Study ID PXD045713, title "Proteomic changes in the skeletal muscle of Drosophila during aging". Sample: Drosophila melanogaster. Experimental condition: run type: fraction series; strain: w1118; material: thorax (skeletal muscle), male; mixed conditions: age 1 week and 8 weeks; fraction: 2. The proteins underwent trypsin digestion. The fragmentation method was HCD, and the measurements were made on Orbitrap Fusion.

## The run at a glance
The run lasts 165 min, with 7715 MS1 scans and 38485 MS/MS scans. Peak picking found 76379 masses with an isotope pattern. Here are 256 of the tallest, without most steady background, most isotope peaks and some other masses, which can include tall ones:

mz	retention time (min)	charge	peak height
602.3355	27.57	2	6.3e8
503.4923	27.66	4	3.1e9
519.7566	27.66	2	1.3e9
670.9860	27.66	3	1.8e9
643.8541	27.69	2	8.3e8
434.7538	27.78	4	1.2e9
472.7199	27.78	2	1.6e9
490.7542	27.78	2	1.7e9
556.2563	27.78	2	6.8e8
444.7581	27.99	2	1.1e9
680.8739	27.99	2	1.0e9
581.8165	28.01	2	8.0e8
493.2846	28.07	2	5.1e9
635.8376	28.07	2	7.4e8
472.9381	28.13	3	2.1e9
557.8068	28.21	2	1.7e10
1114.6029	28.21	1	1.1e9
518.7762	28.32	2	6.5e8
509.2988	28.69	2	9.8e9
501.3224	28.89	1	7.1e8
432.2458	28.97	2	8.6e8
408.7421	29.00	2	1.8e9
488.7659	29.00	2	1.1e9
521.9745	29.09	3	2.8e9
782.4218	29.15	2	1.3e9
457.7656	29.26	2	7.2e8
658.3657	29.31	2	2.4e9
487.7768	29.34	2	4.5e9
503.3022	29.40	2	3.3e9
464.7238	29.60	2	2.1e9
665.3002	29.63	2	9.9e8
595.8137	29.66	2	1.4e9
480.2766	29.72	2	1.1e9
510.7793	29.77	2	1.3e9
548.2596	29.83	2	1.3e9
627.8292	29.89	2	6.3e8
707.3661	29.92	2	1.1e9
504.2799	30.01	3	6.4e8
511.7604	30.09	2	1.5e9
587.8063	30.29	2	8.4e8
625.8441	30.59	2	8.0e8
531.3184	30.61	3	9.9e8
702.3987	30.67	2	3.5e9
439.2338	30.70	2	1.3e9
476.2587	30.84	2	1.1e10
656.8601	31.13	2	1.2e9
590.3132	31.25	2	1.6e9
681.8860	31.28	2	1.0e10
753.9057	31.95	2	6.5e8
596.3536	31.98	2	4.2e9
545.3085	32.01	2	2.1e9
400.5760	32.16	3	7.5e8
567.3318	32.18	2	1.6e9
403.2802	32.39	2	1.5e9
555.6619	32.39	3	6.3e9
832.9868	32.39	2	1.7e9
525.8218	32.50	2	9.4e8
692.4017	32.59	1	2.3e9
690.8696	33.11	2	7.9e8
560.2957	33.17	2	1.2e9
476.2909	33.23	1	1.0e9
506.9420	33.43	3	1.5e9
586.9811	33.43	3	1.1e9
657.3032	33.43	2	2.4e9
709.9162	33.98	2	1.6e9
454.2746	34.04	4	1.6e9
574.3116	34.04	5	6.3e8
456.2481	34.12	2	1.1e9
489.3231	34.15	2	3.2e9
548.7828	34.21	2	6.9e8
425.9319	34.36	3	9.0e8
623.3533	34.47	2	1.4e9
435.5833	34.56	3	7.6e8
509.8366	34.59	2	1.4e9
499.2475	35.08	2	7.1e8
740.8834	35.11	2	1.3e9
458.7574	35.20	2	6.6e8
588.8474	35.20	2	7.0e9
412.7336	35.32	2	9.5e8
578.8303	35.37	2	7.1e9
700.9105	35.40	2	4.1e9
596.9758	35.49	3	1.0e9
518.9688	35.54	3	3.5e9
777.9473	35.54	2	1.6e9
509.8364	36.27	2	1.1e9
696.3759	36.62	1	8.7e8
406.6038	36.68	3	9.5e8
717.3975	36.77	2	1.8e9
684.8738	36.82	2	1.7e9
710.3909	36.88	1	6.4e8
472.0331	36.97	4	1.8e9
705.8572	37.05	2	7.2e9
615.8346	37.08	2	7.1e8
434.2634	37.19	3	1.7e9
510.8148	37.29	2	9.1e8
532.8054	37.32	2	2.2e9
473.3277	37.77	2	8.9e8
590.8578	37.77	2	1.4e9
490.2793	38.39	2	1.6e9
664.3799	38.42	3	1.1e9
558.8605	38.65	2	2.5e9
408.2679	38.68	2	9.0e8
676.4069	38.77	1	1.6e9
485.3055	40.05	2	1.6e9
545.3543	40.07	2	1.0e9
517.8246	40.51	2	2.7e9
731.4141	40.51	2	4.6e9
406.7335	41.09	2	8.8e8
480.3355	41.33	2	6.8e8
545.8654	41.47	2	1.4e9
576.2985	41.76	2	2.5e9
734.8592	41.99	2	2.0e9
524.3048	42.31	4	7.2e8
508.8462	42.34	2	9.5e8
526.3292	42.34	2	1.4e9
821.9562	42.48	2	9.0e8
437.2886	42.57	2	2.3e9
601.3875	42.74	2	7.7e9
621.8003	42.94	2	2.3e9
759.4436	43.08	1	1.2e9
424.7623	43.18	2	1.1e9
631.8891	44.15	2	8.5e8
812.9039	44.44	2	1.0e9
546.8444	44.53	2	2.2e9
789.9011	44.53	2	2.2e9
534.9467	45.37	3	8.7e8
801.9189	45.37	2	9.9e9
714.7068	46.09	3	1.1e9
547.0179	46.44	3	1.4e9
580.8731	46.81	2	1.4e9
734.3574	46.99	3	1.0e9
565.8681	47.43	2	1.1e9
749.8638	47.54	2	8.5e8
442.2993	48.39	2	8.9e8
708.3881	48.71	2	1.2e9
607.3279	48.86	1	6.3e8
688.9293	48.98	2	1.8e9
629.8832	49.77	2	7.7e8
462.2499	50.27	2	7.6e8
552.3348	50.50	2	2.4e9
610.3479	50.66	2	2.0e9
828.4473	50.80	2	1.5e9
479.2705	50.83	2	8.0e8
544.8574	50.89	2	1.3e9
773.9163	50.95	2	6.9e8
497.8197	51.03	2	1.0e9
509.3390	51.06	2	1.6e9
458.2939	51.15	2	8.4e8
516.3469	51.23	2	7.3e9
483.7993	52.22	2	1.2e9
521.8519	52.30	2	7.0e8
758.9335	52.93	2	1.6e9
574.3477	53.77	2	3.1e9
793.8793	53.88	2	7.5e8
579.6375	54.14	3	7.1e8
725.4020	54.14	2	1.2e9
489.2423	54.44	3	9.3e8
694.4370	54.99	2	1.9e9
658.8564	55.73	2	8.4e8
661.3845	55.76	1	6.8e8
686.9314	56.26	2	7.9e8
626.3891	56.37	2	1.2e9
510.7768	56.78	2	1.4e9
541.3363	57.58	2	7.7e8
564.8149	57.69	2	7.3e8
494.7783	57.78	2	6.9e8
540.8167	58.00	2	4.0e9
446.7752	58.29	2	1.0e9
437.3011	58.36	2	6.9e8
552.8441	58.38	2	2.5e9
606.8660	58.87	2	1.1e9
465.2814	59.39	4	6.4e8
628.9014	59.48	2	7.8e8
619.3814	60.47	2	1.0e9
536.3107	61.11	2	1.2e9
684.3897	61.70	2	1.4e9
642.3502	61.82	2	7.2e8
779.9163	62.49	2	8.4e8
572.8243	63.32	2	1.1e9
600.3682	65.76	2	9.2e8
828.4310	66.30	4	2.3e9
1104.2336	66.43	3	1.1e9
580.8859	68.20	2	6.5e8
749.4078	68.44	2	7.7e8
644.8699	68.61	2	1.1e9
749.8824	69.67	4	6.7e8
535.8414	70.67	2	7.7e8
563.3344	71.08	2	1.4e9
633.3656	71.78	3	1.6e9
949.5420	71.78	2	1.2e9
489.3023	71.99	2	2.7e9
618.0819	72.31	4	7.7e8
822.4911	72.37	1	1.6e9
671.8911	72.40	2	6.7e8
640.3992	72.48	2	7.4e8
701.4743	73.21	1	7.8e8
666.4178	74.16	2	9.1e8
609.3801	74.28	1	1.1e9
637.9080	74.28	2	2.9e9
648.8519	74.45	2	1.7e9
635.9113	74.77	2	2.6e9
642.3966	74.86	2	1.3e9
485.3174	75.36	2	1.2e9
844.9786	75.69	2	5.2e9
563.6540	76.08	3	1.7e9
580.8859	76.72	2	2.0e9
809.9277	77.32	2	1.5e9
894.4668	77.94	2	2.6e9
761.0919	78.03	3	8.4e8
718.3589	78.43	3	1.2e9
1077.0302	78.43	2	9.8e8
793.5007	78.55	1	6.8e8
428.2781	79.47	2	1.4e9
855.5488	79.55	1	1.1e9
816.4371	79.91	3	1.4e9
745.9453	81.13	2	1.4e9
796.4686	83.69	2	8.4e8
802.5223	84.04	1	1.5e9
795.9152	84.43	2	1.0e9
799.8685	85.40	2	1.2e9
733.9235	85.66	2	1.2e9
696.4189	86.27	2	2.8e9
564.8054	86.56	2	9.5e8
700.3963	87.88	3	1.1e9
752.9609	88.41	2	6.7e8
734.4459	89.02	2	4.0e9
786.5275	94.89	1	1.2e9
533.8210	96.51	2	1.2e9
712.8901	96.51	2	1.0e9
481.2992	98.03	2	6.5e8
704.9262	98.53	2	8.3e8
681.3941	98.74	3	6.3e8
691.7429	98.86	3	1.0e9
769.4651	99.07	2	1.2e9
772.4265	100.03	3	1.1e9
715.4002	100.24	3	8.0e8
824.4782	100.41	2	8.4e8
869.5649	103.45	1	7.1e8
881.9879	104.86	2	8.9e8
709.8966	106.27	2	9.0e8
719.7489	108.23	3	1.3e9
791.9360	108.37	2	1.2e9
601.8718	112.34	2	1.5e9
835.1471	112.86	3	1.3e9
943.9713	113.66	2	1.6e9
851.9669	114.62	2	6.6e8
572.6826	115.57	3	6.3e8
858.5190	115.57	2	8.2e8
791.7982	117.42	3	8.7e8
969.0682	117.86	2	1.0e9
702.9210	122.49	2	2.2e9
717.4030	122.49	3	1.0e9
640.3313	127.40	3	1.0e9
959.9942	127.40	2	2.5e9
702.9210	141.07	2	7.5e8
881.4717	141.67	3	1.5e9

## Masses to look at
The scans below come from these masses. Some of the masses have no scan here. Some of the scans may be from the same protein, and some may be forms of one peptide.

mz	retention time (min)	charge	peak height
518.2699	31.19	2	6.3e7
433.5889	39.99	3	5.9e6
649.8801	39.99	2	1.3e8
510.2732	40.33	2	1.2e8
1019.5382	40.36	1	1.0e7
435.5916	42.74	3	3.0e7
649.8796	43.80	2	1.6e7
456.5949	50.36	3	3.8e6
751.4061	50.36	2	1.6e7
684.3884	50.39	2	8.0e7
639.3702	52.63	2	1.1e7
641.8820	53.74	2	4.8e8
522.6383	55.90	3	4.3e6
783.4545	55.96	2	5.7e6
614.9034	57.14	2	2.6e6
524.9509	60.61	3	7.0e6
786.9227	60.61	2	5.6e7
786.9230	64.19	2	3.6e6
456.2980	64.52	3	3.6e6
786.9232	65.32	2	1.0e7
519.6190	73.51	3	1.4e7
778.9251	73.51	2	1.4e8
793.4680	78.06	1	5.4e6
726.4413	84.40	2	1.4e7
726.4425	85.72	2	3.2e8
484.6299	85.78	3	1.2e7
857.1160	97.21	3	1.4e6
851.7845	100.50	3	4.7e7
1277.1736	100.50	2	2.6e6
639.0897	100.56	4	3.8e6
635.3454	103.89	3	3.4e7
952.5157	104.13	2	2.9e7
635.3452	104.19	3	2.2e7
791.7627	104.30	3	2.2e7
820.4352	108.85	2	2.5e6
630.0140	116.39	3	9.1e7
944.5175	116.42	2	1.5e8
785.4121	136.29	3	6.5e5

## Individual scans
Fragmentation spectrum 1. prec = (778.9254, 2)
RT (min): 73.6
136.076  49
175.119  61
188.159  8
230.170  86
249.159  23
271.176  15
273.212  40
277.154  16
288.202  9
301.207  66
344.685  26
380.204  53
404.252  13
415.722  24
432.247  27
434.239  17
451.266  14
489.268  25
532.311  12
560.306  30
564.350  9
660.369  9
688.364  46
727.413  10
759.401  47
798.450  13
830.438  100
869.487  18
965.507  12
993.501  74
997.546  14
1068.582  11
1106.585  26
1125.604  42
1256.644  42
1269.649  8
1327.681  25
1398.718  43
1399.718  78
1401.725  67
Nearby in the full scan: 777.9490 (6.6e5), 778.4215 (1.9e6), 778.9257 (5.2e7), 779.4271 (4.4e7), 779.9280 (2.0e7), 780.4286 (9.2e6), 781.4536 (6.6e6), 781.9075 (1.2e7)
What each peak is: immonium Y at 136.076, y1 at 175.119, cleaved tag at 230.170, YI-CO internal at 249.159, y2-NH3 at 271.176, a1 at 273.212, YI internal at 277.154, y2 at 288.202, b1 at 301.207, a2 at 404.252, b2 at 432.247, y3-NH3 at 434.239, y3 at 451.266, b3 at 489.268, a4 at 532.311, b4 at 560.306, y4 at 564.350, a5 at 660.369, b5 at 688.364, y5 at 727.413, b6 at 759.401, y6 at 798.450, b7 at 830.438, y7 at 869.487, a8 at 965.507, b8 at 993.501, y8 at 997.546, y9 at 1068.582, b9 at 1106.585, y10 at 1125.604, y11 at 1256.644, b10 at 1269.649
Hits:
- (tmt)-AMGAQAAYIYIR	99%

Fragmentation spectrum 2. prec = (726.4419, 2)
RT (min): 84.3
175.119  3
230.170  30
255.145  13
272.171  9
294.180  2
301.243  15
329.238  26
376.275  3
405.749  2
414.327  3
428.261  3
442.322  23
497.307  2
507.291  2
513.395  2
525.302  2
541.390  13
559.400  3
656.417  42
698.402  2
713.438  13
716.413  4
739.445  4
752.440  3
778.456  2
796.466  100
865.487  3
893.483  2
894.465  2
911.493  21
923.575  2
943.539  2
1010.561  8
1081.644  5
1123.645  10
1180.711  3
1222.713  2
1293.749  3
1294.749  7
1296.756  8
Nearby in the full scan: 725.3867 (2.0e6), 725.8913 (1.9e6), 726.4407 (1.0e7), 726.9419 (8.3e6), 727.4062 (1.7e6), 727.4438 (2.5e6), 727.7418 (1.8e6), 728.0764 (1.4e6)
What each peak is: y1 at 175.119, cleaved tag at 230.170, y2-NH3 at 255.145, y2 at 272.171, a1 at 301.243, b1 at 329.238, a2 at 414.327, y4 at 428.261, b2 at 442.322, a3 at 513.395, b3 at 541.390, b4 at 656.417, b5 at 713.438, y7 at 739.445, y8-H2O at 778.456, y8 at 796.466, y9-H2O at 893.483, y9-NH3 at 894.465, y9 at 911.493, b7 at 923.575, y10 at 1010.561, b9 at 1081.644, y11 at 1123.645, b10 at 1180.711
Hits:
- (tmt)-VLVDGPLTGVPR	99%

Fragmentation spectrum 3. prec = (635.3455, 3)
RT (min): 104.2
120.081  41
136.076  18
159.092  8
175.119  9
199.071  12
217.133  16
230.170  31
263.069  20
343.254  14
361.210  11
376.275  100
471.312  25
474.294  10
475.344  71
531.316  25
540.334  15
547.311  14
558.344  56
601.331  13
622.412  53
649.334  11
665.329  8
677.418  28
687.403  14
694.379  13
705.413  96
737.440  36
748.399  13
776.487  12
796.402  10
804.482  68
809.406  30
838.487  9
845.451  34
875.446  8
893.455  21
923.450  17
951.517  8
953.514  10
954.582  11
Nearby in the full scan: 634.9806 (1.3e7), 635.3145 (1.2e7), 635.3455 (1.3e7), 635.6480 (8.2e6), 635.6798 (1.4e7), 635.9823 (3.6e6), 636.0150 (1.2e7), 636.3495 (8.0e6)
What each peak is: immonium F at 120.081, cleaved tag at 230.170, M(ox)D internal at 263.069, b1 at 343.254, y1 at 376.275, b2 at 471.312, y2 at 475.344, b3-H2O at 540.334, b3 at 558.344, y3 at 622.412, y9-NH3++ at 665.329, a4 at 677.418, b4-H2O at 687.403, b4 at 705.413, y4 at 737.440, a5 at 776.487, b5 at 804.482, y5 at 838.487, b6 at 951.517, y6 at 953.514
Hits:
- (tmt)-IQSFVM(ox)DTDFVK(tmt)	99%
Further peaks fit a co-eluting peptide: (tmt)-M(ox)LGYDNAPFTELMR, 3+, precursor 634.98. Ions: y1 at 175.119, b3 at 547.311, y5 at 649.334, y6 at 796.402, y7 at 893.455

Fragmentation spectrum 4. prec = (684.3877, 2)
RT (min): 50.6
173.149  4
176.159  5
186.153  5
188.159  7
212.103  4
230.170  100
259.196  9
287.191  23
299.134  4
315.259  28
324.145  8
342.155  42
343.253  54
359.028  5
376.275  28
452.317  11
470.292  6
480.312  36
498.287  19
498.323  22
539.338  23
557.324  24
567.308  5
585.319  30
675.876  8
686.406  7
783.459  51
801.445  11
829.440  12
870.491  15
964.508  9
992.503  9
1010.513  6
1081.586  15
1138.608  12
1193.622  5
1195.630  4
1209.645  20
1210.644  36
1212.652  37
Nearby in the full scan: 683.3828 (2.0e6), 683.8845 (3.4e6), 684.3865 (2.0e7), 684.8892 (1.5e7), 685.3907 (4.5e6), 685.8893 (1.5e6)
What each peak is: cleaved tag at 230.170, a1 at 259.196, b1 at 287.191, PNS internal at 299.134, y1 at 376.275, a3 at 470.292, b3 at 498.287, y2 at 539.338, a4 at 557.324, b4-H2O at 567.308, b4 at 585.319, p-NH3++ at 675.876, y3 at 686.406, y4 at 783.459, a6 at 801.445, b6 at 829.440, y5 at 870.491, a7 at 964.508, b7 at 992.503, y7 at 1081.586
Hits:
- (tmt)-GPNSPFYK(tmt)	99%

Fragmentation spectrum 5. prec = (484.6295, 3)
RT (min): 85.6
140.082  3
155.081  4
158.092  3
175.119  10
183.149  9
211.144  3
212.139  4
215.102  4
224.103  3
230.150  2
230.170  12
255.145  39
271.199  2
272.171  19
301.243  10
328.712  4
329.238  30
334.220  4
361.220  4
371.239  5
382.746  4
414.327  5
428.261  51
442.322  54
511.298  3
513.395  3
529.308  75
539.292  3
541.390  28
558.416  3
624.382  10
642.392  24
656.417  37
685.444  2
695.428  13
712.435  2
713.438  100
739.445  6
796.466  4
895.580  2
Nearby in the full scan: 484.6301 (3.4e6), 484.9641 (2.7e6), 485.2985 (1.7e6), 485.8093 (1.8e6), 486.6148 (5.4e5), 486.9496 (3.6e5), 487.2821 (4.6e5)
The same neutral mass as scan 2, at another charge. Shared peaks include that scan's b3, b4, b5, y1, y2, y4, y7 and y8.
What each peak is: GP internal at 155.081, y1-NH3 at 158.092, y1 at 175.119, PL-CO internal at 183.149, PL internal at 211.144, VD internal at 215.102, cleaved tag at 230.170, y2-NH3 at 255.145, y2 at 272.171, a1 at 301.243, b1 at 329.238, y7-H2O++ at 361.220, y3 at 371.239, a2 at 414.327, y4 at 428.261, b2 at 442.322, y5-H2O at 511.298, a3 at 513.395, y5 at 529.308, b3 at 541.390, y6-H2O at 624.382, y6 at 642.392, b4 at 656.417, a5 at 685.444, b5-H2O at 695.428, b5 at 713.438, y7 at 739.445, y8 at 796.466
Hits:
- (tmt)-VLVDGPLTGVPR	99%

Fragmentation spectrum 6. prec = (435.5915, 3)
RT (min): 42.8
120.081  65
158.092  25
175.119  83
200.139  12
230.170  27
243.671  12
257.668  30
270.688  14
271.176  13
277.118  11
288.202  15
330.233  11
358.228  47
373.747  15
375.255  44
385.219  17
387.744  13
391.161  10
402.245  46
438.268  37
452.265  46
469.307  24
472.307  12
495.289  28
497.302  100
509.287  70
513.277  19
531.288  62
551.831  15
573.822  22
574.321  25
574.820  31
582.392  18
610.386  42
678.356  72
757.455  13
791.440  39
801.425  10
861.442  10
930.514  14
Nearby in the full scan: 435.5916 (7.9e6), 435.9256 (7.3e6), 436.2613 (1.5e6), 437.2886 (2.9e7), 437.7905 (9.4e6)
What each peak is: immonium F at 120.081, y1-NH3 at 158.092, y1 at 175.119, cleaved tag at 230.170, y2-NH3 at 271.176, y2 at 288.202, y3-NH3 at 385.219, FEN internal at 391.161, y3 at 402.245, y4-H2O at 513.277, y4 at 531.288, y5 at 678.356
Hits:
- (tmt)-INIGFENIR	70%

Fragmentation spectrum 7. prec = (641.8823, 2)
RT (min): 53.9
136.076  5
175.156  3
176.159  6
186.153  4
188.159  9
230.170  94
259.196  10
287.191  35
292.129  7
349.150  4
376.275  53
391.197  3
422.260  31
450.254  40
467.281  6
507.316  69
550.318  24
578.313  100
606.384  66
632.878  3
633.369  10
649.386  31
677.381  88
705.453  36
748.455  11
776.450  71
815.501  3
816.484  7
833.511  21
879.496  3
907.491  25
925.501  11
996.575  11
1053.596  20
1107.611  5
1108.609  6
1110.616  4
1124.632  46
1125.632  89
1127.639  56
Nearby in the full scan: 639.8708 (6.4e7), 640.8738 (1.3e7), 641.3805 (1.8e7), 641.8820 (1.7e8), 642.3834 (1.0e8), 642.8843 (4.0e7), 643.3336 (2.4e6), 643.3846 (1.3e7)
What each peak is: immonium Y at 136.076, cleaved tag at 230.170, a1 at 259.196, b1 at 287.191, YQ internal at 292.129, y1 at 376.275, YQV internal at 391.197, a2 at 422.260, b2 at 450.254, y2 at 507.316, a3 at 550.318, b3 at 578.313, y3 at 606.384, p-H2O++ at 632.878, p-NH3++ at 633.369, a4 at 649.386, b4 at 677.381, y4 at 705.453, a5 at 748.455, b5 at 776.450, y5-NH3 at 816.484, y5 at 833.511, a6 at 879.496, b6 at 907.491, y6 at 996.575
Hits:
- (tmt)-GYQVVMK(tmt)	99%

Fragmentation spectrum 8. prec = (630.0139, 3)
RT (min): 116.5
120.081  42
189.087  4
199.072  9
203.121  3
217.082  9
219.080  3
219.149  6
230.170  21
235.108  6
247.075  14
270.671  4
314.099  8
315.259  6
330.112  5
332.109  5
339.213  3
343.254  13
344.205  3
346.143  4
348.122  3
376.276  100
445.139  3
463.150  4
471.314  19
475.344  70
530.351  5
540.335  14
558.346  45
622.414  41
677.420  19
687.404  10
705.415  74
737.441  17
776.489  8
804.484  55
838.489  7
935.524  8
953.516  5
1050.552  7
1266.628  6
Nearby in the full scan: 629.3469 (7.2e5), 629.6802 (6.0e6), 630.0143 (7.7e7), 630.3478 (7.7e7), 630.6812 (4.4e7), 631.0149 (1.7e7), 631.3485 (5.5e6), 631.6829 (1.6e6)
Against scan 3, the neutral mass is about 15.99 Da lighter. Recurring here: that scan's b4, b5, y1, y2, y3, y4, y5 and y6. Moved by the same mass: that scan's b6 to 935.524.
What each peak is: immonium F at 120.081, DT-CO internal at 189.087, DT-H2O internal at 199.072, DT internal at 217.082, MD-CO internal at 219.080, cleaved tag at 230.170, SF internal at 235.108, MD internal at 247.075, DTD-H2O internal at 314.099, a1 at 315.259, MDT-H2O internal at 330.112, DTD internal at 332.109, b1 at 343.254, VMD internal at 346.143, MDT internal at 348.122, y1 at 376.276, MDTD internal at 463.150, b2 at 471.314, y2 at 475.344, a3 at 530.351, b3-H2O at 540.335, b3 at 558.346, y3 at 622.414, a4 at 677.420, b4-H2O at 687.404, b4 at 705.415, y4 at 737.441, a5 at 776.489, b5 at 804.484, y5 at 838.489, b6 at 935.524, y6 at 953.516, b7 at 1050.552, b9 at 1266.628
Hits:
- (tmt)-IQSFVMDTDFVK(tmt)	99%

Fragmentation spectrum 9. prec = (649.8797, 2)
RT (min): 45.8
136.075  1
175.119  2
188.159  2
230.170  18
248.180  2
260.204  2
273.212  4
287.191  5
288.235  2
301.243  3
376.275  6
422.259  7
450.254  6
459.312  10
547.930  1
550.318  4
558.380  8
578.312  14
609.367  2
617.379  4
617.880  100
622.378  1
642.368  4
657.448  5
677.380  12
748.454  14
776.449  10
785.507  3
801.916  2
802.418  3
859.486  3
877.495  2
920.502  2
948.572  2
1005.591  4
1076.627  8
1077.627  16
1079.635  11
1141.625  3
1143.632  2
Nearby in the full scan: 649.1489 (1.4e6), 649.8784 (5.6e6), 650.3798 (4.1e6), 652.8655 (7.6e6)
Against scan 7, the neutral mass is about 15.99 Da heavier. The peaks in common include scan 7's b1, b2, b3, b4, b5 and y1. Moved by the same mass: that scan's y3 to 622.378.
What each peak is: immonium Y at 136.075, cleaved tag at 230.170, b1 at 287.191, y1 at 376.275, a2 at 422.259, b2 at 450.254, y2-CH4SO at 459.312, a3 at 550.318, y3-CH4SO at 558.380, b3 at 578.312, p-CH4SO++ at 617.880, y3 at 622.378, y4-CH4SO at 657.448, b4 at 677.380, a5 at 748.454, b5 at 776.449, y5-CH4SO at 785.507, b6-CH4SO at 859.486, y6-CH4SO at 948.572
Hits:
- (tmt)-GYQVVM(ox)K(tmt)	99%

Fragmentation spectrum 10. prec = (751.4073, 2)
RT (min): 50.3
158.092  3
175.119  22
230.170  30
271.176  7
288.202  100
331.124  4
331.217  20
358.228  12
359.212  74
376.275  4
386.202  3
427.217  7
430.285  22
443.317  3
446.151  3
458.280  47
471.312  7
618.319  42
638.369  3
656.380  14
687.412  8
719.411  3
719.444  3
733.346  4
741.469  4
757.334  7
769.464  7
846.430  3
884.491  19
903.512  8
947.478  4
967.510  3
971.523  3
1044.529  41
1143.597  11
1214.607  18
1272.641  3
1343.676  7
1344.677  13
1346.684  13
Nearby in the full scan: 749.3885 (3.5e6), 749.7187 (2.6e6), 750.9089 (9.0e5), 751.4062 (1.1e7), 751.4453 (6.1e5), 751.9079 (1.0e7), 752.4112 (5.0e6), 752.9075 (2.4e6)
What each peak is: y1-NH3 at 158.092, y1 at 175.119, cleaved tag at 230.170, y2-NH3 at 271.176, y2 at 288.202, DSQ internal at 331.124, a1 at 331.217, b1 at 359.212, y3-NH3 at 386.202, PTID internal at 427.217, a2 at 430.285, DSQD internal at 446.151, b2 at 458.280, y5 at 618.319, b4-H2O at 638.369, b4 at 656.380, y6 at 733.346, a5 at 741.469, b5 at 769.464, y7 at 846.430, b6 at 884.491, y8 at 947.478, b7 at 971.523, y9 at 1044.529, y10 at 1143.597, b9 at 1214.607
Hits:
- (tmt)-EVPTIDSQDIR	99%

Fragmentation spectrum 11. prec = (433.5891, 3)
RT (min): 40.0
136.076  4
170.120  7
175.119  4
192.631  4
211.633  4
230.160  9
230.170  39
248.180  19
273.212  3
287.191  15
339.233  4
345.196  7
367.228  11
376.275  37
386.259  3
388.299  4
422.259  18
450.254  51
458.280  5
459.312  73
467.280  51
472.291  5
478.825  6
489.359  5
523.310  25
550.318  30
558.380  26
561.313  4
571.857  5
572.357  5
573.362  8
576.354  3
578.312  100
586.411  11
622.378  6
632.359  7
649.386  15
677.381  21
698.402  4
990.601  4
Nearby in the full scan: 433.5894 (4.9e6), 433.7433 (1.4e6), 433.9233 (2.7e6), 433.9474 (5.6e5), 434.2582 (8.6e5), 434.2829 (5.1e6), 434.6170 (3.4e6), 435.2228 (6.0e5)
Same neutral mass as scan 9, in a different charge state, but 6 min earlier. Shared peaks include scan 9's b1, b2, b3, b4, y1 and y3.
What each peak is: immonium Y at 136.076, cleaved tag at 230.170, b1 at 287.191, y1 at 376.275, a2 at 422.259, b2 at 450.254, y2-CH4SO at 459.312, y2 at 523.310, a3 at 550.318, y3-CH4SO at 558.380, b3 at 578.312, y3 at 622.378, a4 at 649.386, b4 at 677.381
Hits:
- (tmt)-GYQVVM(ox)K(tmt)	99%

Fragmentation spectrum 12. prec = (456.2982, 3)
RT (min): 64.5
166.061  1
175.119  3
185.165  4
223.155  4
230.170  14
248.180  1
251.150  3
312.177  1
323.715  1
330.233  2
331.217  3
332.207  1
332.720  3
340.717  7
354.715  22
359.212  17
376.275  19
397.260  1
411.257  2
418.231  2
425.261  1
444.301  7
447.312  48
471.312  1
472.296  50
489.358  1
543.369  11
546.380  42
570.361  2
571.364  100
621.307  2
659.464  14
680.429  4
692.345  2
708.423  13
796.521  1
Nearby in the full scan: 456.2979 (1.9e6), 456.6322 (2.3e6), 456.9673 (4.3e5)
What each peak is: HL-CO internal at 223.155, cleaved tag at 230.170, HL internal at 251.150, y4++ at 330.233, a1 at 331.217, b4++ at 354.715, b1 at 359.212, y1 at 376.275, b5++ at 411.257, a2 at 444.301, y2 at 447.312, b2 at 472.296, a3 at 543.369, y3 at 546.380, b3 at 571.364, y4 at 659.464, a4 at 680.429, b4 at 708.423, y5 at 796.521
Hits:
- (tmt)-ELVHLVAK(tmt)	99%

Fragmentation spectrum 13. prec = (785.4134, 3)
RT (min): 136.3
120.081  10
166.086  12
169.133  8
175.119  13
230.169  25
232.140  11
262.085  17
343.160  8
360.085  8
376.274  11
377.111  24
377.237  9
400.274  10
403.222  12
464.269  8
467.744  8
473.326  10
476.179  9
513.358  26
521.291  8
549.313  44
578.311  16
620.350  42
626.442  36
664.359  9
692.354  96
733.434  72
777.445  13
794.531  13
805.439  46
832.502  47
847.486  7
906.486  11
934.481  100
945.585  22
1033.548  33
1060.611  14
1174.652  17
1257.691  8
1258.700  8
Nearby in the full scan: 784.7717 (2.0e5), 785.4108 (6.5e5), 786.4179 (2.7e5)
What each peak is: immonium F at 120.081, y1 at 175.119, cleaved tag at 230.169, y2 at 232.140, M(ox)N internal at 262.085, NDL internal at 343.160, M(ox)ND internal at 377.111, b1 at 377.237, b2 at 464.269, VM(ox)ND internal at 476.179, b3 at 521.291, y5 at 549.313, b4 at 578.311, y6 at 620.350, a5 at 664.359, b5 at 692.354, y7 at 733.434, a6 at 777.445, b6 at 805.439, y8 at 832.502, a7 at 906.486, b7 at 934.481, y9 at 945.585, b8 at 1033.548, y10 at 1060.611, y11 at 1174.652, y12-CH4SO at 1257.691, y12-CH4SO 13C at 1258.700
Hits:
- (tmt)-FSGGNLEVM(ox)NDLVLAGFLGR	99%

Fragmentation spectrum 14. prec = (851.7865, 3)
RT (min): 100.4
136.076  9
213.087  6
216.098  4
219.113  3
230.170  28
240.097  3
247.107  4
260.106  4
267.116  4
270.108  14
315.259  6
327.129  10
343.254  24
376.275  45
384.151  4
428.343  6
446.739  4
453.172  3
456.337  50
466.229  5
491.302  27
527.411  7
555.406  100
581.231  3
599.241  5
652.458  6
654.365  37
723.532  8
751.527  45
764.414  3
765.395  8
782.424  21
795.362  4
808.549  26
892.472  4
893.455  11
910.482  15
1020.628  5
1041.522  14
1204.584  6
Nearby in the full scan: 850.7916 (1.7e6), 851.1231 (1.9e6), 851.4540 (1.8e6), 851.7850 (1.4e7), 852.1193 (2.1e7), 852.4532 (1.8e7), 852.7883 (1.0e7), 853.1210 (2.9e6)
What each peak is: immonium Y at 136.076, PD internal at 213.087, SQ internal at 216.098, cleaved tag at 230.170, MQ internal at 260.106, GPD internal at 270.108, a1 at 315.259, GPDG internal at 327.129, b1 at 343.254, y1 at 376.275, a2 at 428.343, y5-H2O++ at 446.739, b2 at 456.337, PVGPD internal at 466.229, y2 at 491.302, a3 at 527.411, b3 at 555.406, b4 at 652.458, y3 at 654.365, a5 at 723.532, b5 at 751.527, y4-H2O at 764.414, y4-NH3 at 765.395, y4 at 782.424, b6 at 808.549, y5-H2O at 892.472, y5-NH3 at 893.455, y5 at 910.482, b8 at 1020.628, y6 at 1041.522, y7 at 1204.584
Hits:
- (tmt)-LIVPVGPDGGSQYMQQYDK(tmt)	99%

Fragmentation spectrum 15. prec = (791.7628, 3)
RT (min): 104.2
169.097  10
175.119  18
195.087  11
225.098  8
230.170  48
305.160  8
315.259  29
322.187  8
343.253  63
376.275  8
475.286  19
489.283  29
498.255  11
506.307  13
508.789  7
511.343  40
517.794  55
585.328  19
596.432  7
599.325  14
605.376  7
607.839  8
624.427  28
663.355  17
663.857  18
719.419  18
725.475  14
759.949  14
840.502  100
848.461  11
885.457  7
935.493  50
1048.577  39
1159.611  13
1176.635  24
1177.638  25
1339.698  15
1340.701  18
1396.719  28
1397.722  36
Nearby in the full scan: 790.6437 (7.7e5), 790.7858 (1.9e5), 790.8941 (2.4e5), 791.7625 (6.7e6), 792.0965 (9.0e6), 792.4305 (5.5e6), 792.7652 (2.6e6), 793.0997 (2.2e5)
What each peak is: PA internal at 169.097, y1 at 175.119, HG internal at 195.087, cleaved tag at 230.170, y2-NH3 at 305.160, a1 at 315.259, y2 at 322.187, b1 at 343.253, b7++ at 489.283, PAITD internal at 498.255, y4 at 506.307, b8-H2O++ at 508.789, b3 at 511.343, b8++ at 517.794, a4 at 596.432, b9++ at 599.325, y5 at 605.376, b4 at 624.427, b10++ at 663.355, b10++ 13C at 663.857, y6 at 719.419, b5 at 725.475, b6 at 840.502, y7 at 848.461, y8 at 935.493, y9 at 1048.577, y10-NH3 at 1159.611, y10 at 1176.635, y10 13C at 1177.638, y11 at 1339.698, y11 13C at 1340.701, y12 at 1396.719, y12 13C at 1397.722
Hits:
- (tmt)-LPAITDHGYQLSENVAIFR	99%

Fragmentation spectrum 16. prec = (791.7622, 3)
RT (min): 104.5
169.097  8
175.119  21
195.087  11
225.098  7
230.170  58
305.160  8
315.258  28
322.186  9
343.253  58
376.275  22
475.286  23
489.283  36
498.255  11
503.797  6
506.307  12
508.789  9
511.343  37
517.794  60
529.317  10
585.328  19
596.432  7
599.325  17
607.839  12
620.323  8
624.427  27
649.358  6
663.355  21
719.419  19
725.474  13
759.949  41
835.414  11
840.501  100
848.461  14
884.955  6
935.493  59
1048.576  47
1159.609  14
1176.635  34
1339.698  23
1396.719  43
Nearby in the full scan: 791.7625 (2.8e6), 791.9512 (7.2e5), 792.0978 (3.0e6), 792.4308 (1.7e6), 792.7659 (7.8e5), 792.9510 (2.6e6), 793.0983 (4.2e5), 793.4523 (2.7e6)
Same precursor as scan 15 and at about the same time. Shared peaks include scan 15's y4, y6, y7, y8, y9, y10, y11 and y12.
What each peak is: PA internal at 169.097, y1 at 175.119, HG internal at 195.087, cleaved tag at 230.170, y2-NH3 at 305.160, a1 at 315.258, y2 at 322.186, b1 at 343.253, b7++ at 489.283, PAITD internal at 498.255, y4 at 506.307, b8-H2O++ at 508.789, b3 at 511.343, b8++ at 517.794, a4 at 596.432, b9++ at 599.325, b4 at 624.427, b10++ at 663.355, y6 at 719.419, b5 at 725.474, b6 at 840.501, y7 at 848.461, b14++ at 884.955, y8 at 935.493, y9 at 1048.576, y10-NH3 at 1159.609, y10 at 1176.635, y11 at 1339.698, y12 at 1396.719
Hits:
- (tmt)-LPAITDHGYQLSENVAIFR	99%

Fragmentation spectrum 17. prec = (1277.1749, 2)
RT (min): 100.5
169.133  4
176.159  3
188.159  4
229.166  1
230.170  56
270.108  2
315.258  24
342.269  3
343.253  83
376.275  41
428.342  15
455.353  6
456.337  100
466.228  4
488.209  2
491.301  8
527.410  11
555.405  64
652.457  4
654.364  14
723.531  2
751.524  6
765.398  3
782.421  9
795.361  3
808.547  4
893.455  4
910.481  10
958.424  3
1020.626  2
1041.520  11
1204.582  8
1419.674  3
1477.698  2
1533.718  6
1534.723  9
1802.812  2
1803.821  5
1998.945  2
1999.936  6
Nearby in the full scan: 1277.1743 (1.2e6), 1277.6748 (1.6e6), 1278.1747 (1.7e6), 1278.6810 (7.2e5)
Same neutral mass as scan 14, in a different charge state and at about the same time. The peaks in common include scan 14's b8, y1, y2, y3, y4, y5, y6 and y7.
What each peak is: cleaved tag at 230.170, GPD internal at 270.108, a1 at 315.258, b1 at 343.253, y1 at 376.275, a2 at 428.342, b2 at 456.337, PVGPD internal at 466.228, y2 at 491.301, a3 at 527.410, b3 at 555.405, b4 at 652.457, y3 at 654.364, a5 at 723.531, b5 at 751.524, y4-NH3 at 765.398, y4 at 782.421, b6 at 808.547, y5-NH3 at 893.455, y5 at 910.481, b8 at 1020.626, y6 at 1041.520, y7 at 1204.582, y9 at 1419.674, y11 at 1533.718, y11 13C at 1534.723, y14 at 1802.812, y14 13C at 1803.821, y16 at 1998.945
Hits:
- (tmt)-LIVPVGPDGGSQYMQQYDK(tmt)	99%

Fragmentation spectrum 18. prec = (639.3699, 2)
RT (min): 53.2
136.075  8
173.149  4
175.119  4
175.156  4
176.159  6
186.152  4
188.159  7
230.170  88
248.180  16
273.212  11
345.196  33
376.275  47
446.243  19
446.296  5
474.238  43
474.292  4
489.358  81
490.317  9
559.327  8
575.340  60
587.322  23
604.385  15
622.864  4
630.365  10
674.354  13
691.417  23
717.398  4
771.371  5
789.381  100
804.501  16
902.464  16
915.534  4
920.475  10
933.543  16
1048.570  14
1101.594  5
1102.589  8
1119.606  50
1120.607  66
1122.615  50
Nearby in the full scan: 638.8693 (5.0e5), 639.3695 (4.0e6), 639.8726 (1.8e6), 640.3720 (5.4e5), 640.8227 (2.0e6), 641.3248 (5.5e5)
What each peak is: cleaved tag at 230.170, b1 at 345.196, y1 at 376.275, a2 at 446.243, b2 at 474.238, y2 at 489.358, a3 at 559.327, b3 at 587.322, y3 at 604.385, p-H2O++ at 630.365, b4 at 674.354, y4 at 691.417, b5-H2O at 771.371, b5 at 789.381, y5 at 804.501, b6 at 902.464, y6-H2O at 915.534, y6 at 933.543
Hits:
- (tmt)-DELSDLK(tmt)	99%

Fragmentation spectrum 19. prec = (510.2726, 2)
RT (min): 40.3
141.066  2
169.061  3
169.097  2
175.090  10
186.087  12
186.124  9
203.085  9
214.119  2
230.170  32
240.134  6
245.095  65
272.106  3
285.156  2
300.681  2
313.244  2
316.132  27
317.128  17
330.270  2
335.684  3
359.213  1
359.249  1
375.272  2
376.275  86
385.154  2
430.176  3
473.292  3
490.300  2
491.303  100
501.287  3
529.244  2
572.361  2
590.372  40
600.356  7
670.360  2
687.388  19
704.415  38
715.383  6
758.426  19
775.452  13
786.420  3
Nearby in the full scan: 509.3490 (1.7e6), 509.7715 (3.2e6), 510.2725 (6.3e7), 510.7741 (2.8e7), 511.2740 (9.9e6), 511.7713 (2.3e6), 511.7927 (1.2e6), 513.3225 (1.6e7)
What each peak is: MA-CO internal at 175.090, AN internal at 186.087, NV-CO internal at 186.124, MA internal at 203.085, NV internal at 214.119, cleaved tag at 230.170, b2 at 245.095, ANV internal at 285.156, b3 at 316.132, MAN internal at 317.128, y1-NH3 at 359.249, y1 at 376.275, b4 at 430.176, y2-H2O at 473.292, y2 at 491.303, b5 at 529.244, y3-H2O at 572.361, y3 at 590.372, y4-NH3 at 687.388, y4 at 704.415, y5-NH3 at 758.426, y5 at 775.452
Hits:
- (ac)-AMANVDK(tmt)	99%

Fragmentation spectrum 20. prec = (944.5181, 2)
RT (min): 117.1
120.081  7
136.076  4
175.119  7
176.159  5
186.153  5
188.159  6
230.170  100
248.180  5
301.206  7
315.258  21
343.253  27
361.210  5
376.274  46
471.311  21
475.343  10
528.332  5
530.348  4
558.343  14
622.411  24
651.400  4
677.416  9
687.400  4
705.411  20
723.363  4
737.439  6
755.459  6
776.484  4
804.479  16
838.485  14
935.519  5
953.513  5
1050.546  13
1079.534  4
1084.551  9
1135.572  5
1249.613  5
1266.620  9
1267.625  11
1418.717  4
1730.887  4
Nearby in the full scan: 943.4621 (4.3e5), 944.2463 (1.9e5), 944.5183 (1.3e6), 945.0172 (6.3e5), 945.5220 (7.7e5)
The same neutral mass as scan 8, in a different charge state. The peaks in common include that scan's b7, b9, y1, y2, y3, y4, y5 and y6.
What each peak is: immonium F at 120.081, cleaved tag at 230.170, a1 at 315.258, b1 at 343.253, y1 at 376.274, b2 at 471.311, y2 at 475.343, a3 at 530.348, b3 at 558.343, y3 at 622.411, a4 at 677.416, b4-H2O at 687.400, b4 at 705.411, y4 at 737.439, a5 at 776.484, b5 at 804.479, y5 at 838.485, b6 at 935.519, y6 at 953.513, b7 at 1050.546, y7 at 1084.551, b9 at 1266.620, b9 13C at 1267.625
Hits:
- (tmt)-IQSFVMDTDFVK(tmt)	99%

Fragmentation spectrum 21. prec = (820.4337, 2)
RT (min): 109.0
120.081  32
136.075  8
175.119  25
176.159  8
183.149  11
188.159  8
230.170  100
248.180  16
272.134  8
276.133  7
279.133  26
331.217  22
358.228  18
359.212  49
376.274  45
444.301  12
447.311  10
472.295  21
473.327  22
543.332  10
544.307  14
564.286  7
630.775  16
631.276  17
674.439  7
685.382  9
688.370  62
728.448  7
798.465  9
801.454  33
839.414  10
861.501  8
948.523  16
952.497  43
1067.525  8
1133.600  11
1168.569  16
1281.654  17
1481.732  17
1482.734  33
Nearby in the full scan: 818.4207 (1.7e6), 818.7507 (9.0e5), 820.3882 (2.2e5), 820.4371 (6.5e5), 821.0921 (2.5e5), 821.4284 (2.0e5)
What each peak is: immonium F at 120.081, y1 at 175.119, cleaved tag at 230.170, y2-NH3 at 272.134, FQ internal at 276.133, a1 at 331.217, b1 at 359.212, a2 at 444.301, b2 at 472.295, y5 at 564.286, b4 at 688.370, b5 at 801.454, y7 at 839.414, b6 at 948.523, y8 at 952.497, y9 at 1067.525, b8 at 1133.600, y10 at 1168.569, y11 at 1281.654
Hits:
- (tmt)-EITDIFQGFANR	99%

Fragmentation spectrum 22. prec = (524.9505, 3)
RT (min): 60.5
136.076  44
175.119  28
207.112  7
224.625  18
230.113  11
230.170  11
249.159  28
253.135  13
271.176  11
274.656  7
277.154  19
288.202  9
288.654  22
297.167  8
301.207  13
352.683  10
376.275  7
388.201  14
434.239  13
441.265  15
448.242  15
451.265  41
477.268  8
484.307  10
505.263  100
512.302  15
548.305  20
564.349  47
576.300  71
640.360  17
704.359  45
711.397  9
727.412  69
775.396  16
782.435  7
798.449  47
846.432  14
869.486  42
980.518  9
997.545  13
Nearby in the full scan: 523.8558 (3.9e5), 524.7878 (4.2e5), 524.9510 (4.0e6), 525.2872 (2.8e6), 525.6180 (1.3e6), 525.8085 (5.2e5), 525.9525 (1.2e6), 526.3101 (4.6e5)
Compared with scan 1, the neutral mass is about 15.99 Da heavier. Recurring here: scan 1's y1, y2, y3, y4, y5, y6, y7 and y8. Moved by the same mass: that scan's b2 to 448.242, b3 to 505.263, b4 to 576.300, b5 to 704.359, b6 to 775.396.
What each peak is: immonium Y at 136.076, y1 at 175.119, cleaved tag at 230.170, YI-CO internal at 249.159, y2-NH3 at 271.176, YI internal at 277.154, y2 at 288.202, b1 at 301.207, y3-NH3 at 434.239, b3-CH4SO at 441.265, b2 at 448.242, y3 at 451.265, a3 at 477.268, b3 at 505.263, b4-CH4SO at 512.302, a4 at 548.305, y4 at 564.349, b4 at 576.300, b5-CH4SO at 640.360, b5 at 704.359, b6-CH4SO at 711.397, y5 at 727.412, b6 at 775.396, b7-CH4SO at 782.435, y6 at 798.449, b7 at 846.432, y7 at 869.486, y8-NH3 at 980.518, y8 at 997.545
Hits:
- (tmt)-AM(ox)GAQAAYIYIR	99%

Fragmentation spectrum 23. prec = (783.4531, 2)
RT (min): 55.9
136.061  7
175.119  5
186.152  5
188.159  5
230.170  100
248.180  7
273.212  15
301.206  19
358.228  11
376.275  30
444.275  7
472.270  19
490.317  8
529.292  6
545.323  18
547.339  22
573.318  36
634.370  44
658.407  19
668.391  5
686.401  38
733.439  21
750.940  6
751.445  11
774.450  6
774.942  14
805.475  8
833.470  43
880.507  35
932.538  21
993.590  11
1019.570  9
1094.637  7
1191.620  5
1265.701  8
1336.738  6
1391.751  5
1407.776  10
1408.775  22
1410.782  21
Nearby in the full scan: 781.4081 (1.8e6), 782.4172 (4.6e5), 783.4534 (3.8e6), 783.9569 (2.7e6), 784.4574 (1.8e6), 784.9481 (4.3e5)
What each peak is: cleaved tag at 230.170, a1 at 273.212, b1 at 301.206, b2 at 358.228, y1 at 376.275, a3 at 444.275, b3 at 472.270, y2 at 490.317, a4 at 545.323, y3 at 547.339, b4 at 573.318, y4 at 634.370, a5 at 658.407, b5-H2O at 668.391, b5 at 686.401, y5 at 733.439, p-H2O++ at 774.450, p-NH3++ at 774.942, a6 at 805.475, b6 at 833.470, y6 at 880.507, b7 at 932.538, y7 at 993.590, b8 at 1019.570, y8 at 1094.637, y10 at 1265.701
Hits:
- (tmt)-AGNTIFVSGNK(tmt)	99%

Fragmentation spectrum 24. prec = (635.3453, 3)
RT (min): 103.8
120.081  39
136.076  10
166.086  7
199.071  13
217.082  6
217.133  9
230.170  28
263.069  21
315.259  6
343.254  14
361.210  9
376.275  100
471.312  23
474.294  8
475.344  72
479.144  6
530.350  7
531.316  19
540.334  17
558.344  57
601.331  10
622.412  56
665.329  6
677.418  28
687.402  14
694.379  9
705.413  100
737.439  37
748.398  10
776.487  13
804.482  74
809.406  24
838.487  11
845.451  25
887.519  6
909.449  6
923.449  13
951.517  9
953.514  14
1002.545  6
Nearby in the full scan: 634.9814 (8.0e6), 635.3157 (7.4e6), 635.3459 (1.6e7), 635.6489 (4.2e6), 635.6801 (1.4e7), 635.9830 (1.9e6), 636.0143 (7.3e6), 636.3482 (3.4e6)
Same precursor as scan 3 and at about the same time. Recurring here: that scan's b5, b6, y1, y2, y3, y4, y5 and y6.
What each peak is: immonium F at 120.081, DT-H2O internal at 199.071, DT internal at 217.082, cleaved tag at 230.170, M(ox)D internal at 263.069, a1 at 315.259, b1 at 343.254, y1 at 376.275, b2 at 471.312, y2 at 475.344, M(ox)DTD internal at 479.144, a3 at 530.350, b3-H2O at 540.334, b3 at 558.344, y3 at 622.412, y9-NH3++ at 665.329, a4 at 677.418, b4-H2O at 687.402, b4 at 705.413, y4 at 737.439, a5 at 776.487, b5 at 804.482, y5 at 838.487, b6-CH4SO at 887.519, b6 at 951.517, y6 at 953.514, b7-CH4SO at 1002.545
Hits:
- (tmt)-IQSFVM(ox)DTDFVK(tmt)	99%

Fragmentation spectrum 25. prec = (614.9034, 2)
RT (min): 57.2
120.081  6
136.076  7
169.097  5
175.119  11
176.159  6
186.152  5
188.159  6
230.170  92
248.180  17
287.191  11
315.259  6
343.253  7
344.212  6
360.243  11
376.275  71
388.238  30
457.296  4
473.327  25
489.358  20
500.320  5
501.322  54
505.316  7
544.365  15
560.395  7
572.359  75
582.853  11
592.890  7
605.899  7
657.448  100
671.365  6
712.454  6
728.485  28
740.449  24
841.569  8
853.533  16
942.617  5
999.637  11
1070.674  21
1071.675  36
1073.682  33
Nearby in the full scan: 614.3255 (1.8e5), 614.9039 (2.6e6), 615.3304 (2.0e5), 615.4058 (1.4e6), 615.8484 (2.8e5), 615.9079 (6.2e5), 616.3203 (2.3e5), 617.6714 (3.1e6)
What each peak is: AP internal at 169.097, cleaved tag at 230.170, b1 at 287.191, a2 at 360.243, y1 at 376.275, b2 at 388.238, a3 at 473.327, y2 at 489.358, b3 at 501.322, a4 at 544.365, y3 at 560.395, b4 at 572.359, p-H2O++ at 605.899, y4 at 657.448, a6 at 712.454, y5 at 728.485, b6 at 740.449, y6 at 841.569, b7 at 853.533, y7 at 942.617
Hits:
- (tmt)-GTLAPAIK(tmt)	99%

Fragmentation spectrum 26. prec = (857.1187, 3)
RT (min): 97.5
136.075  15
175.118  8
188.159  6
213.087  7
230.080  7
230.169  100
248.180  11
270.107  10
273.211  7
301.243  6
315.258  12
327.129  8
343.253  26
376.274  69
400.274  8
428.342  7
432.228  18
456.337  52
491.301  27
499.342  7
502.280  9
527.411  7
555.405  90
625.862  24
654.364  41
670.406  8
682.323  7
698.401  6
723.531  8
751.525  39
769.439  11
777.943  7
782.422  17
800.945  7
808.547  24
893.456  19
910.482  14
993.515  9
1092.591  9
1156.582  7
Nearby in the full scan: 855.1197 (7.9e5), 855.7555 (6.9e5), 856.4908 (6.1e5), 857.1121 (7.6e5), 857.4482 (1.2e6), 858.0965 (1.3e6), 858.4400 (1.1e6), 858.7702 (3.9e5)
Against scan 14, this peptide measures about 16.00 Da heavier. Shared peaks include scan 14's b3, b5, b6, y1, y2, y3, y4 and y5.
What each peak is: immonium Y at 136.075, PD internal at 213.087, cleaved tag at 230.169, GPD internal at 270.107, a1 at 315.258, GPDG internal at 327.129, b1 at 343.253, y1 at 376.274, a2 at 428.342, b2 at 456.337, y2 at 491.301, a3 at 527.411, b3 at 555.405, y3 at 654.364, a5 at 723.531, b5 at 751.525, y4 at 782.422, b6 at 808.547, y5-NH3 at 893.456, y5 at 910.482, y6-CH4SO at 993.515, y7-CH4SO at 1156.582
Hits:
- (tmt)-LIVPVGPDGGSQYM(ox)QQYDK(tmt)	99%

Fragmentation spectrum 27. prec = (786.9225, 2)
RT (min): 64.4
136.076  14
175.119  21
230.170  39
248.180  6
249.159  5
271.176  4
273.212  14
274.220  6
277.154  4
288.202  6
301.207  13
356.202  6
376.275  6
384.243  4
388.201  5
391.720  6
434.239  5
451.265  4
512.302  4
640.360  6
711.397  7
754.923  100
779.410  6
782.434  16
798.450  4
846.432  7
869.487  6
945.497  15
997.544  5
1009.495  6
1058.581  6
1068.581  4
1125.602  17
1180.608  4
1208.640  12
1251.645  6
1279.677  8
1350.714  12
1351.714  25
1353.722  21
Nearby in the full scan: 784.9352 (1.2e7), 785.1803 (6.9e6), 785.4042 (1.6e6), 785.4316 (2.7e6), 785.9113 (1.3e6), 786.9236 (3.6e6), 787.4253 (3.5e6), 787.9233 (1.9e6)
Same neutral mass as scan 22, at another charge, but 4 min later. Recurring here: scan 22's b1, b7, y1, y2, y3, y6, y7 and y8.
What each peak is: immonium Y at 136.076, y1 at 175.119, cleaved tag at 230.170, y2-NH3 at 271.176, a1 at 273.212, y2 at 288.202, b1 at 301.207, b2-CH4SO at 384.243, y3-NH3 at 434.239, y3 at 451.265, b4-CH4SO at 512.302, b5-CH4SO at 640.360, b6-CH4SO at 711.397, p-CH4SO++ at 754.923, b7-CH4SO at 782.434, y6 at 798.450, b7 at 846.432, y7 at 869.487, b8-CH4SO at 945.497, y8 at 997.544, b8 at 1009.495, b9-CH4SO at 1058.581, y9 at 1068.581, y10 at 1125.602, y11-CH4SO at 1208.640
Hits:
- (tmt)-AM(ox)GAQAAYIYIR	99%

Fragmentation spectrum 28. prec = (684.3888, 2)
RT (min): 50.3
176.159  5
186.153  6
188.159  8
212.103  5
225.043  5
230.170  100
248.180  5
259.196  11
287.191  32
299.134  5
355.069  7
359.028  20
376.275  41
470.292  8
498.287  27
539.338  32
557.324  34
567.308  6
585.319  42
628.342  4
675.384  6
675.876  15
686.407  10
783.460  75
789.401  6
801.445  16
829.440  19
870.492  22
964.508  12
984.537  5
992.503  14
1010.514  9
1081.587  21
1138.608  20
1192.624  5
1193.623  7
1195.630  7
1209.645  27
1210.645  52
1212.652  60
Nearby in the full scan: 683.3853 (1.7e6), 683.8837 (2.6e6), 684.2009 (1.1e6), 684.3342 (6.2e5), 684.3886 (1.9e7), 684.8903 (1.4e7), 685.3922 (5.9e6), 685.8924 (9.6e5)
The same precursor as scan 4 and at about the same time. Shared peaks include scan 4's b6, b7, y1, y2, y3, y4, y5 and y7.
What each peak is: PN internal at 212.103, cleaved tag at 230.170, a1 at 259.196, b1 at 287.191, PNS internal at 299.134, y1 at 376.275, a3 at 470.292, b3 at 498.287, y2 at 539.338, a4 at 557.324, b4-H2O at 567.308, b4 at 585.319, p-H2O++ at 675.384, p-NH3++ at 675.876, y3 at 686.407, y4 at 783.460, a6 at 801.445, b6 at 829.440, y5 at 870.492, a7 at 964.508, y6 at 984.537, b7 at 992.503, y7 at 1081.587
Hits:
- (tmt)-GPNSPFYK(tmt)	99%

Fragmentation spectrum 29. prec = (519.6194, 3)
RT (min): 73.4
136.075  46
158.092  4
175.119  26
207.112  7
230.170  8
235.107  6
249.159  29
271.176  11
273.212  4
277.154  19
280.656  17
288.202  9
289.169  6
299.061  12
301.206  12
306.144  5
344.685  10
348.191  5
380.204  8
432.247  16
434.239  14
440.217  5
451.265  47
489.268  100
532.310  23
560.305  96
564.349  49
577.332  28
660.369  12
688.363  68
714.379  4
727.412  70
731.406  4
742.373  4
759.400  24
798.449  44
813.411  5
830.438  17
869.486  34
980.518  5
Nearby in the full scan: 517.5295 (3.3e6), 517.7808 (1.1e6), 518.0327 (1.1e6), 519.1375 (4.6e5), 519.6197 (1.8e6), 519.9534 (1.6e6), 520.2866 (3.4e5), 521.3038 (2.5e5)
The same neutral mass as scan 1, in a different charge state and at about the same time. Shared peaks include that scan's b7, y1, y2, y3, y4, y5, y6 and y7.
What each peak is: immonium Y at 136.075, y1-NH3 at 158.092, y1 at 175.119, AY-CO internal at 207.112, cleaved tag at 230.170, AY internal at 235.107, YI-CO internal at 249.159, y2-NH3 at 271.176, a1 at 273.212, YI internal at 277.154, y2 at 288.202, b1 at 301.206, AAY internal at 306.144, AYI internal at 348.191, b2 at 432.247, y3-NH3 at 434.239, YIY internal at 440.217, y3 at 451.265, b3 at 489.268, a4 at 532.310, b4 at 560.305, y4 at 564.349, a5 at 660.369, b5 at 688.363, y5 at 727.412, a6 at 731.406, b6-NH3 at 742.373, b6 at 759.400, y6 at 798.449, b7-NH3 at 813.411, b7 at 830.438, y7 at 869.486, y8-NH3 at 980.518
Hits:
- (tmt)-AMGAQAAYIYIR	99%

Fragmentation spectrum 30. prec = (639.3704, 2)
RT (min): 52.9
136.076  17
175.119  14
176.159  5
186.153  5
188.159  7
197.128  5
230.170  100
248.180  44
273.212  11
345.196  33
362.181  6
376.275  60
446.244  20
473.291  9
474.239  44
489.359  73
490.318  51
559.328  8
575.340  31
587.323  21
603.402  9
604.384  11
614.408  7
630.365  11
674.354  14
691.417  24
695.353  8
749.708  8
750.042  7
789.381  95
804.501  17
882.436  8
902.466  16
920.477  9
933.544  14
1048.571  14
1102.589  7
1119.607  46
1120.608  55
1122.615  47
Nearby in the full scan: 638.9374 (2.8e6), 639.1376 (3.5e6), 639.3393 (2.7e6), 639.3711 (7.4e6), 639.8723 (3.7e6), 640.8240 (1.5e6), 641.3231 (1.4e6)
The same precursor as scan 18 and at about the same time. Recurring here: scan 18's b5, b6, y1, y2, y3, y4, y5 and y6.
What each peak is: cleaved tag at 230.170, b1 at 345.196, y1 at 376.275, a2 at 446.244, b2 at 474.239, y2 at 489.359, a3 at 559.328, b3 at 587.323, y3 at 604.384, p-H2O++ at 630.365, b4 at 674.354, y4 at 691.417, b5 at 789.381, y5 at 804.501, b6 at 902.466, y6 at 933.544
Hits:
- (tmt)-DELSDLK(tmt)	99%

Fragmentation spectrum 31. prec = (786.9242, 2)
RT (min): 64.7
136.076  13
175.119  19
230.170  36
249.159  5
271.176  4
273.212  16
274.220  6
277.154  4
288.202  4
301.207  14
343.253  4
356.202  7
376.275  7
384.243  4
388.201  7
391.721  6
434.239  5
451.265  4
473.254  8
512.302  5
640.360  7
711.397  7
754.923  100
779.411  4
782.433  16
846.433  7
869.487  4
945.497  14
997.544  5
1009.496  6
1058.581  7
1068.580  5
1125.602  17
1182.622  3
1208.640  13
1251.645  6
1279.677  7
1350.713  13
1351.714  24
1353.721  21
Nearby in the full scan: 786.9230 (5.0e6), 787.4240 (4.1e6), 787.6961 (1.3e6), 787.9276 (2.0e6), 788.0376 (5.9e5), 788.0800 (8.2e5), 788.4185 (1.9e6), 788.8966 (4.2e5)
Same precursor as scan 27 and at about the same time. Recurring here: scan 27's b8, y1, y2, y3, y7, y8, y9 and y10.
What each peak is: immonium Y at 136.076, y1 at 175.119, cleaved tag at 230.170, y2-NH3 at 271.176, a1 at 273.212, y2 at 288.202, b1 at 301.207, b2-CH4SO at 384.243, y3-NH3 at 434.239, y3 at 451.265, b4-CH4SO at 512.302, b5-CH4SO at 640.360, b6-CH4SO at 711.397, p-CH4SO++ at 754.923, b7-CH4SO at 782.433, b7 at 846.433, y7 at 869.487, b8-CH4SO at 945.497, y8 at 997.544, b8 at 1009.496, b9-CH4SO at 1058.581, y9 at 1068.580, y10 at 1125.602, y11-CH4SO at 1208.640
Hits:
- (tmt)-AM(ox)GAQAAYIYIR	99%

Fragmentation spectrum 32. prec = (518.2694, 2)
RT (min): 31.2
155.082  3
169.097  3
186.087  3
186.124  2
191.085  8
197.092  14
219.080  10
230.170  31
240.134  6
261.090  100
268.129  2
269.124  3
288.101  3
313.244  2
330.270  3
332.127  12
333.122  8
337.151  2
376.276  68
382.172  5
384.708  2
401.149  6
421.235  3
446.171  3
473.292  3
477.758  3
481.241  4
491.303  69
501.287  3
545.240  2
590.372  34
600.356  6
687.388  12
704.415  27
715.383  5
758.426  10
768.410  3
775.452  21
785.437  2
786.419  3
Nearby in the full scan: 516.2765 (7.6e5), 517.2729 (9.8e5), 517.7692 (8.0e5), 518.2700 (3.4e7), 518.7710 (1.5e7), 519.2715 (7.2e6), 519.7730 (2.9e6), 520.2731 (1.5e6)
Relative to scan 19, this peptide measures about 15.99 Da heavier. Recurring here: scan 19's y1, y2, y3, y4 and y5. Shifted by that mass: that scan's b2 to 261.090, b3 to 332.127, b4 to 446.171, b5 to 545.240.
What each peak is: AN internal at 186.087, M(ox)A-CO internal at 191.085, b2-CH4SO at 197.092, M(ox)A internal at 219.080, cleaved tag at 230.170, b2 at 261.090, b3-CH4SO at 268.129, b3 at 332.127, M(ox)AN internal at 333.122, y1 at 376.276, b4-CH4SO at 382.172, b4 at 446.171, y2-H2O at 473.292, b5-CH4SO at 481.241, y2 at 491.303, b5 at 545.240, y3 at 590.372, y4-NH3 at 687.388, y4 at 704.415, y5-NH3 at 758.426, y5 at 775.452
Hits:
- (ac)-AM(ox)ANVDK(tmt)	99%

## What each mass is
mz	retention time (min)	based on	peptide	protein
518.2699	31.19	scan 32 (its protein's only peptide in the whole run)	(ac)-AM(ox)ANVDK(tmt)	Mitochondrial import inner membrane translocase subunit (Q0E8V7) (rests on one peptide)
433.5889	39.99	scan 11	(tmt)-GYQVVM(ox)K(tmt)	Mtpalpha
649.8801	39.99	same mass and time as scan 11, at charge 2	(tmt)-GYQVVM(ox)K(tmt)	Mtpalpha
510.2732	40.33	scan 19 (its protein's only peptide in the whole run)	(ac)-AMANVDK(tmt)	Mitochondrial import inner membrane translocase subunit (Q0E8V7) (rests on one peptide)
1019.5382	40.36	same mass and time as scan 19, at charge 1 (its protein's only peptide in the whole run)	(ac)-AMANVDK(tmt)	Mitochondrial import inner membrane translocase subunit (Q0E8V7) (rests on one peptide)
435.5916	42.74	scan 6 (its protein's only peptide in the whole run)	(tmt)-INIGFENIR (uncertain)	GH24286p (Q8MRL3), if the peptide is right (rests on one peptide)
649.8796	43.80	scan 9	(tmt)-GYQVVM(ox)K(tmt)	Mtpalpha
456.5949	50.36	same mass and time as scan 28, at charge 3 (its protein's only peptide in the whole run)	(tmt)-GPNSPFYK(tmt)	CG3107 (rests on one peptide)
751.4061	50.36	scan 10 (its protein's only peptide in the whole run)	(tmt)-EVPTIDSQDIR	mTerf5 (rests on one peptide)
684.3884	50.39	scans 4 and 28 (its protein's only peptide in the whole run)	(tmt)-GPNSPFYK(tmt)	CG3107 (rests on one peptide)
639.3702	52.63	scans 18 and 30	(tmt)-DELSDLK(tmt)	26S proteasome regulatory subunit 6B (E1UIA5)
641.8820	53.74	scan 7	(tmt)-GYQVVMK(tmt)	Mtpalpha
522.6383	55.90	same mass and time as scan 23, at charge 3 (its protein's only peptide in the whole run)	(tmt)-AGNTIFVSGNK(tmt)	Nelf-E (rests on one peptide)
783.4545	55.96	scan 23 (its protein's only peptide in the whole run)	(tmt)-AGNTIFVSGNK(tmt)	Nelf-E (rests on one peptide)
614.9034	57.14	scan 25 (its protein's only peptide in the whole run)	(tmt)-GTLAPAIK(tmt)	Small G protein signaling modulator 3 (Q9VFB6) (rests on one peptide)
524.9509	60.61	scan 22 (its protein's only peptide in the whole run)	(tmt)-AM(ox)GAQAAYIYIR	ND-51 (rests on one peptide)
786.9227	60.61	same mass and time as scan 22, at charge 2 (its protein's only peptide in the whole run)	(tmt)-AM(ox)GAQAAYIYIR	ND-51 (rests on one peptide)
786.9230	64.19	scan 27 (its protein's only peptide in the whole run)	(tmt)-AM(ox)GAQAAYIYIR	ND-51 (rests on one peptide)
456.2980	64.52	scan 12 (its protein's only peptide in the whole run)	(tmt)-ELVHLVAK(tmt)	Heatr5 (rests on one peptide)
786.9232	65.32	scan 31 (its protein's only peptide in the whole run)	(tmt)-AM(ox)GAQAAYIYIR	ND-51 (rests on one peptide)
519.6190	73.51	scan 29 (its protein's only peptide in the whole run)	(tmt)-AMGAQAAYIYIR	ND-51 (rests on one peptide)
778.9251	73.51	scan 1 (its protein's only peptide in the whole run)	(tmt)-AMGAQAAYIYIR	ND-51 (rests on one peptide)
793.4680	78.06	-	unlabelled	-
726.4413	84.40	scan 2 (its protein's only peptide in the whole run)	(tmt)-VLVDGPLTGVPR	RpL14 (rests on one peptide)
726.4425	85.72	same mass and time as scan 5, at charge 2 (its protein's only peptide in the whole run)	(tmt)-VLVDGPLTGVPR	RpL14 (rests on one peptide)
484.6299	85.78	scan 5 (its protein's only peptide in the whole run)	(tmt)-VLVDGPLTGVPR	RpL14 (rests on one peptide)
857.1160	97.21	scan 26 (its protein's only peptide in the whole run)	(tmt)-LIVPVGPDGGSQYM(ox)QQYDK(tmt)	Pcmt (rests on one peptide)
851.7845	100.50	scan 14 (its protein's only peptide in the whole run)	(tmt)-LIVPVGPDGGSQYMQQYDK(tmt)	Pcmt (rests on one peptide)
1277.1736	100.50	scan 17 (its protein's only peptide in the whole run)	(tmt)-LIVPVGPDGGSQYMQQYDK(tmt)	Pcmt (rests on one peptide)
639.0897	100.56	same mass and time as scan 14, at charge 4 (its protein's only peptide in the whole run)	(tmt)-LIVPVGPDGGSQYMQQYDK(tmt)	Pcmt (rests on one peptide)
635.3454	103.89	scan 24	(tmt)-IQSFVM(ox)DTDFVK(tmt)	Mtpalpha
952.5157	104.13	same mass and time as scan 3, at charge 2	(tmt)-IQSFVM(ox)DTDFVK(tmt)	Mtpalpha
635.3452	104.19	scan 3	(tmt)-IQSFVM(ox)DTDFVK(tmt)	Mtpalpha
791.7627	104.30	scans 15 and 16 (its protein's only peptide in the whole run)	(tmt)-LPAITDHGYQLSENVAIFR	GstT4 (rests on one peptide)
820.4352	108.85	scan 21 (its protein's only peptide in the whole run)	(tmt)-EITDIFQGFANR	Snmp2 (rests on one peptide)
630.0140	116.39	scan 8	(tmt)-IQSFVMDTDFVK(tmt)	Mtpalpha
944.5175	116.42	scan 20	(tmt)-IQSFVMDTDFVK(tmt)	Mtpalpha
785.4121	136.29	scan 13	(tmt)-FSGGNLEVM(ox)NDLVLAGFLGR	Mtpalpha

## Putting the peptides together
- Scans 3, 7, 8, 9, 11, 13, 20 and 24: 3 peptides of Trifunctional enzyme subunit alpha, mitochondrial (Mtpalpha, Q9V397). These scans cover residues 280-291, 396-402 and 623-642 of its 783 residues.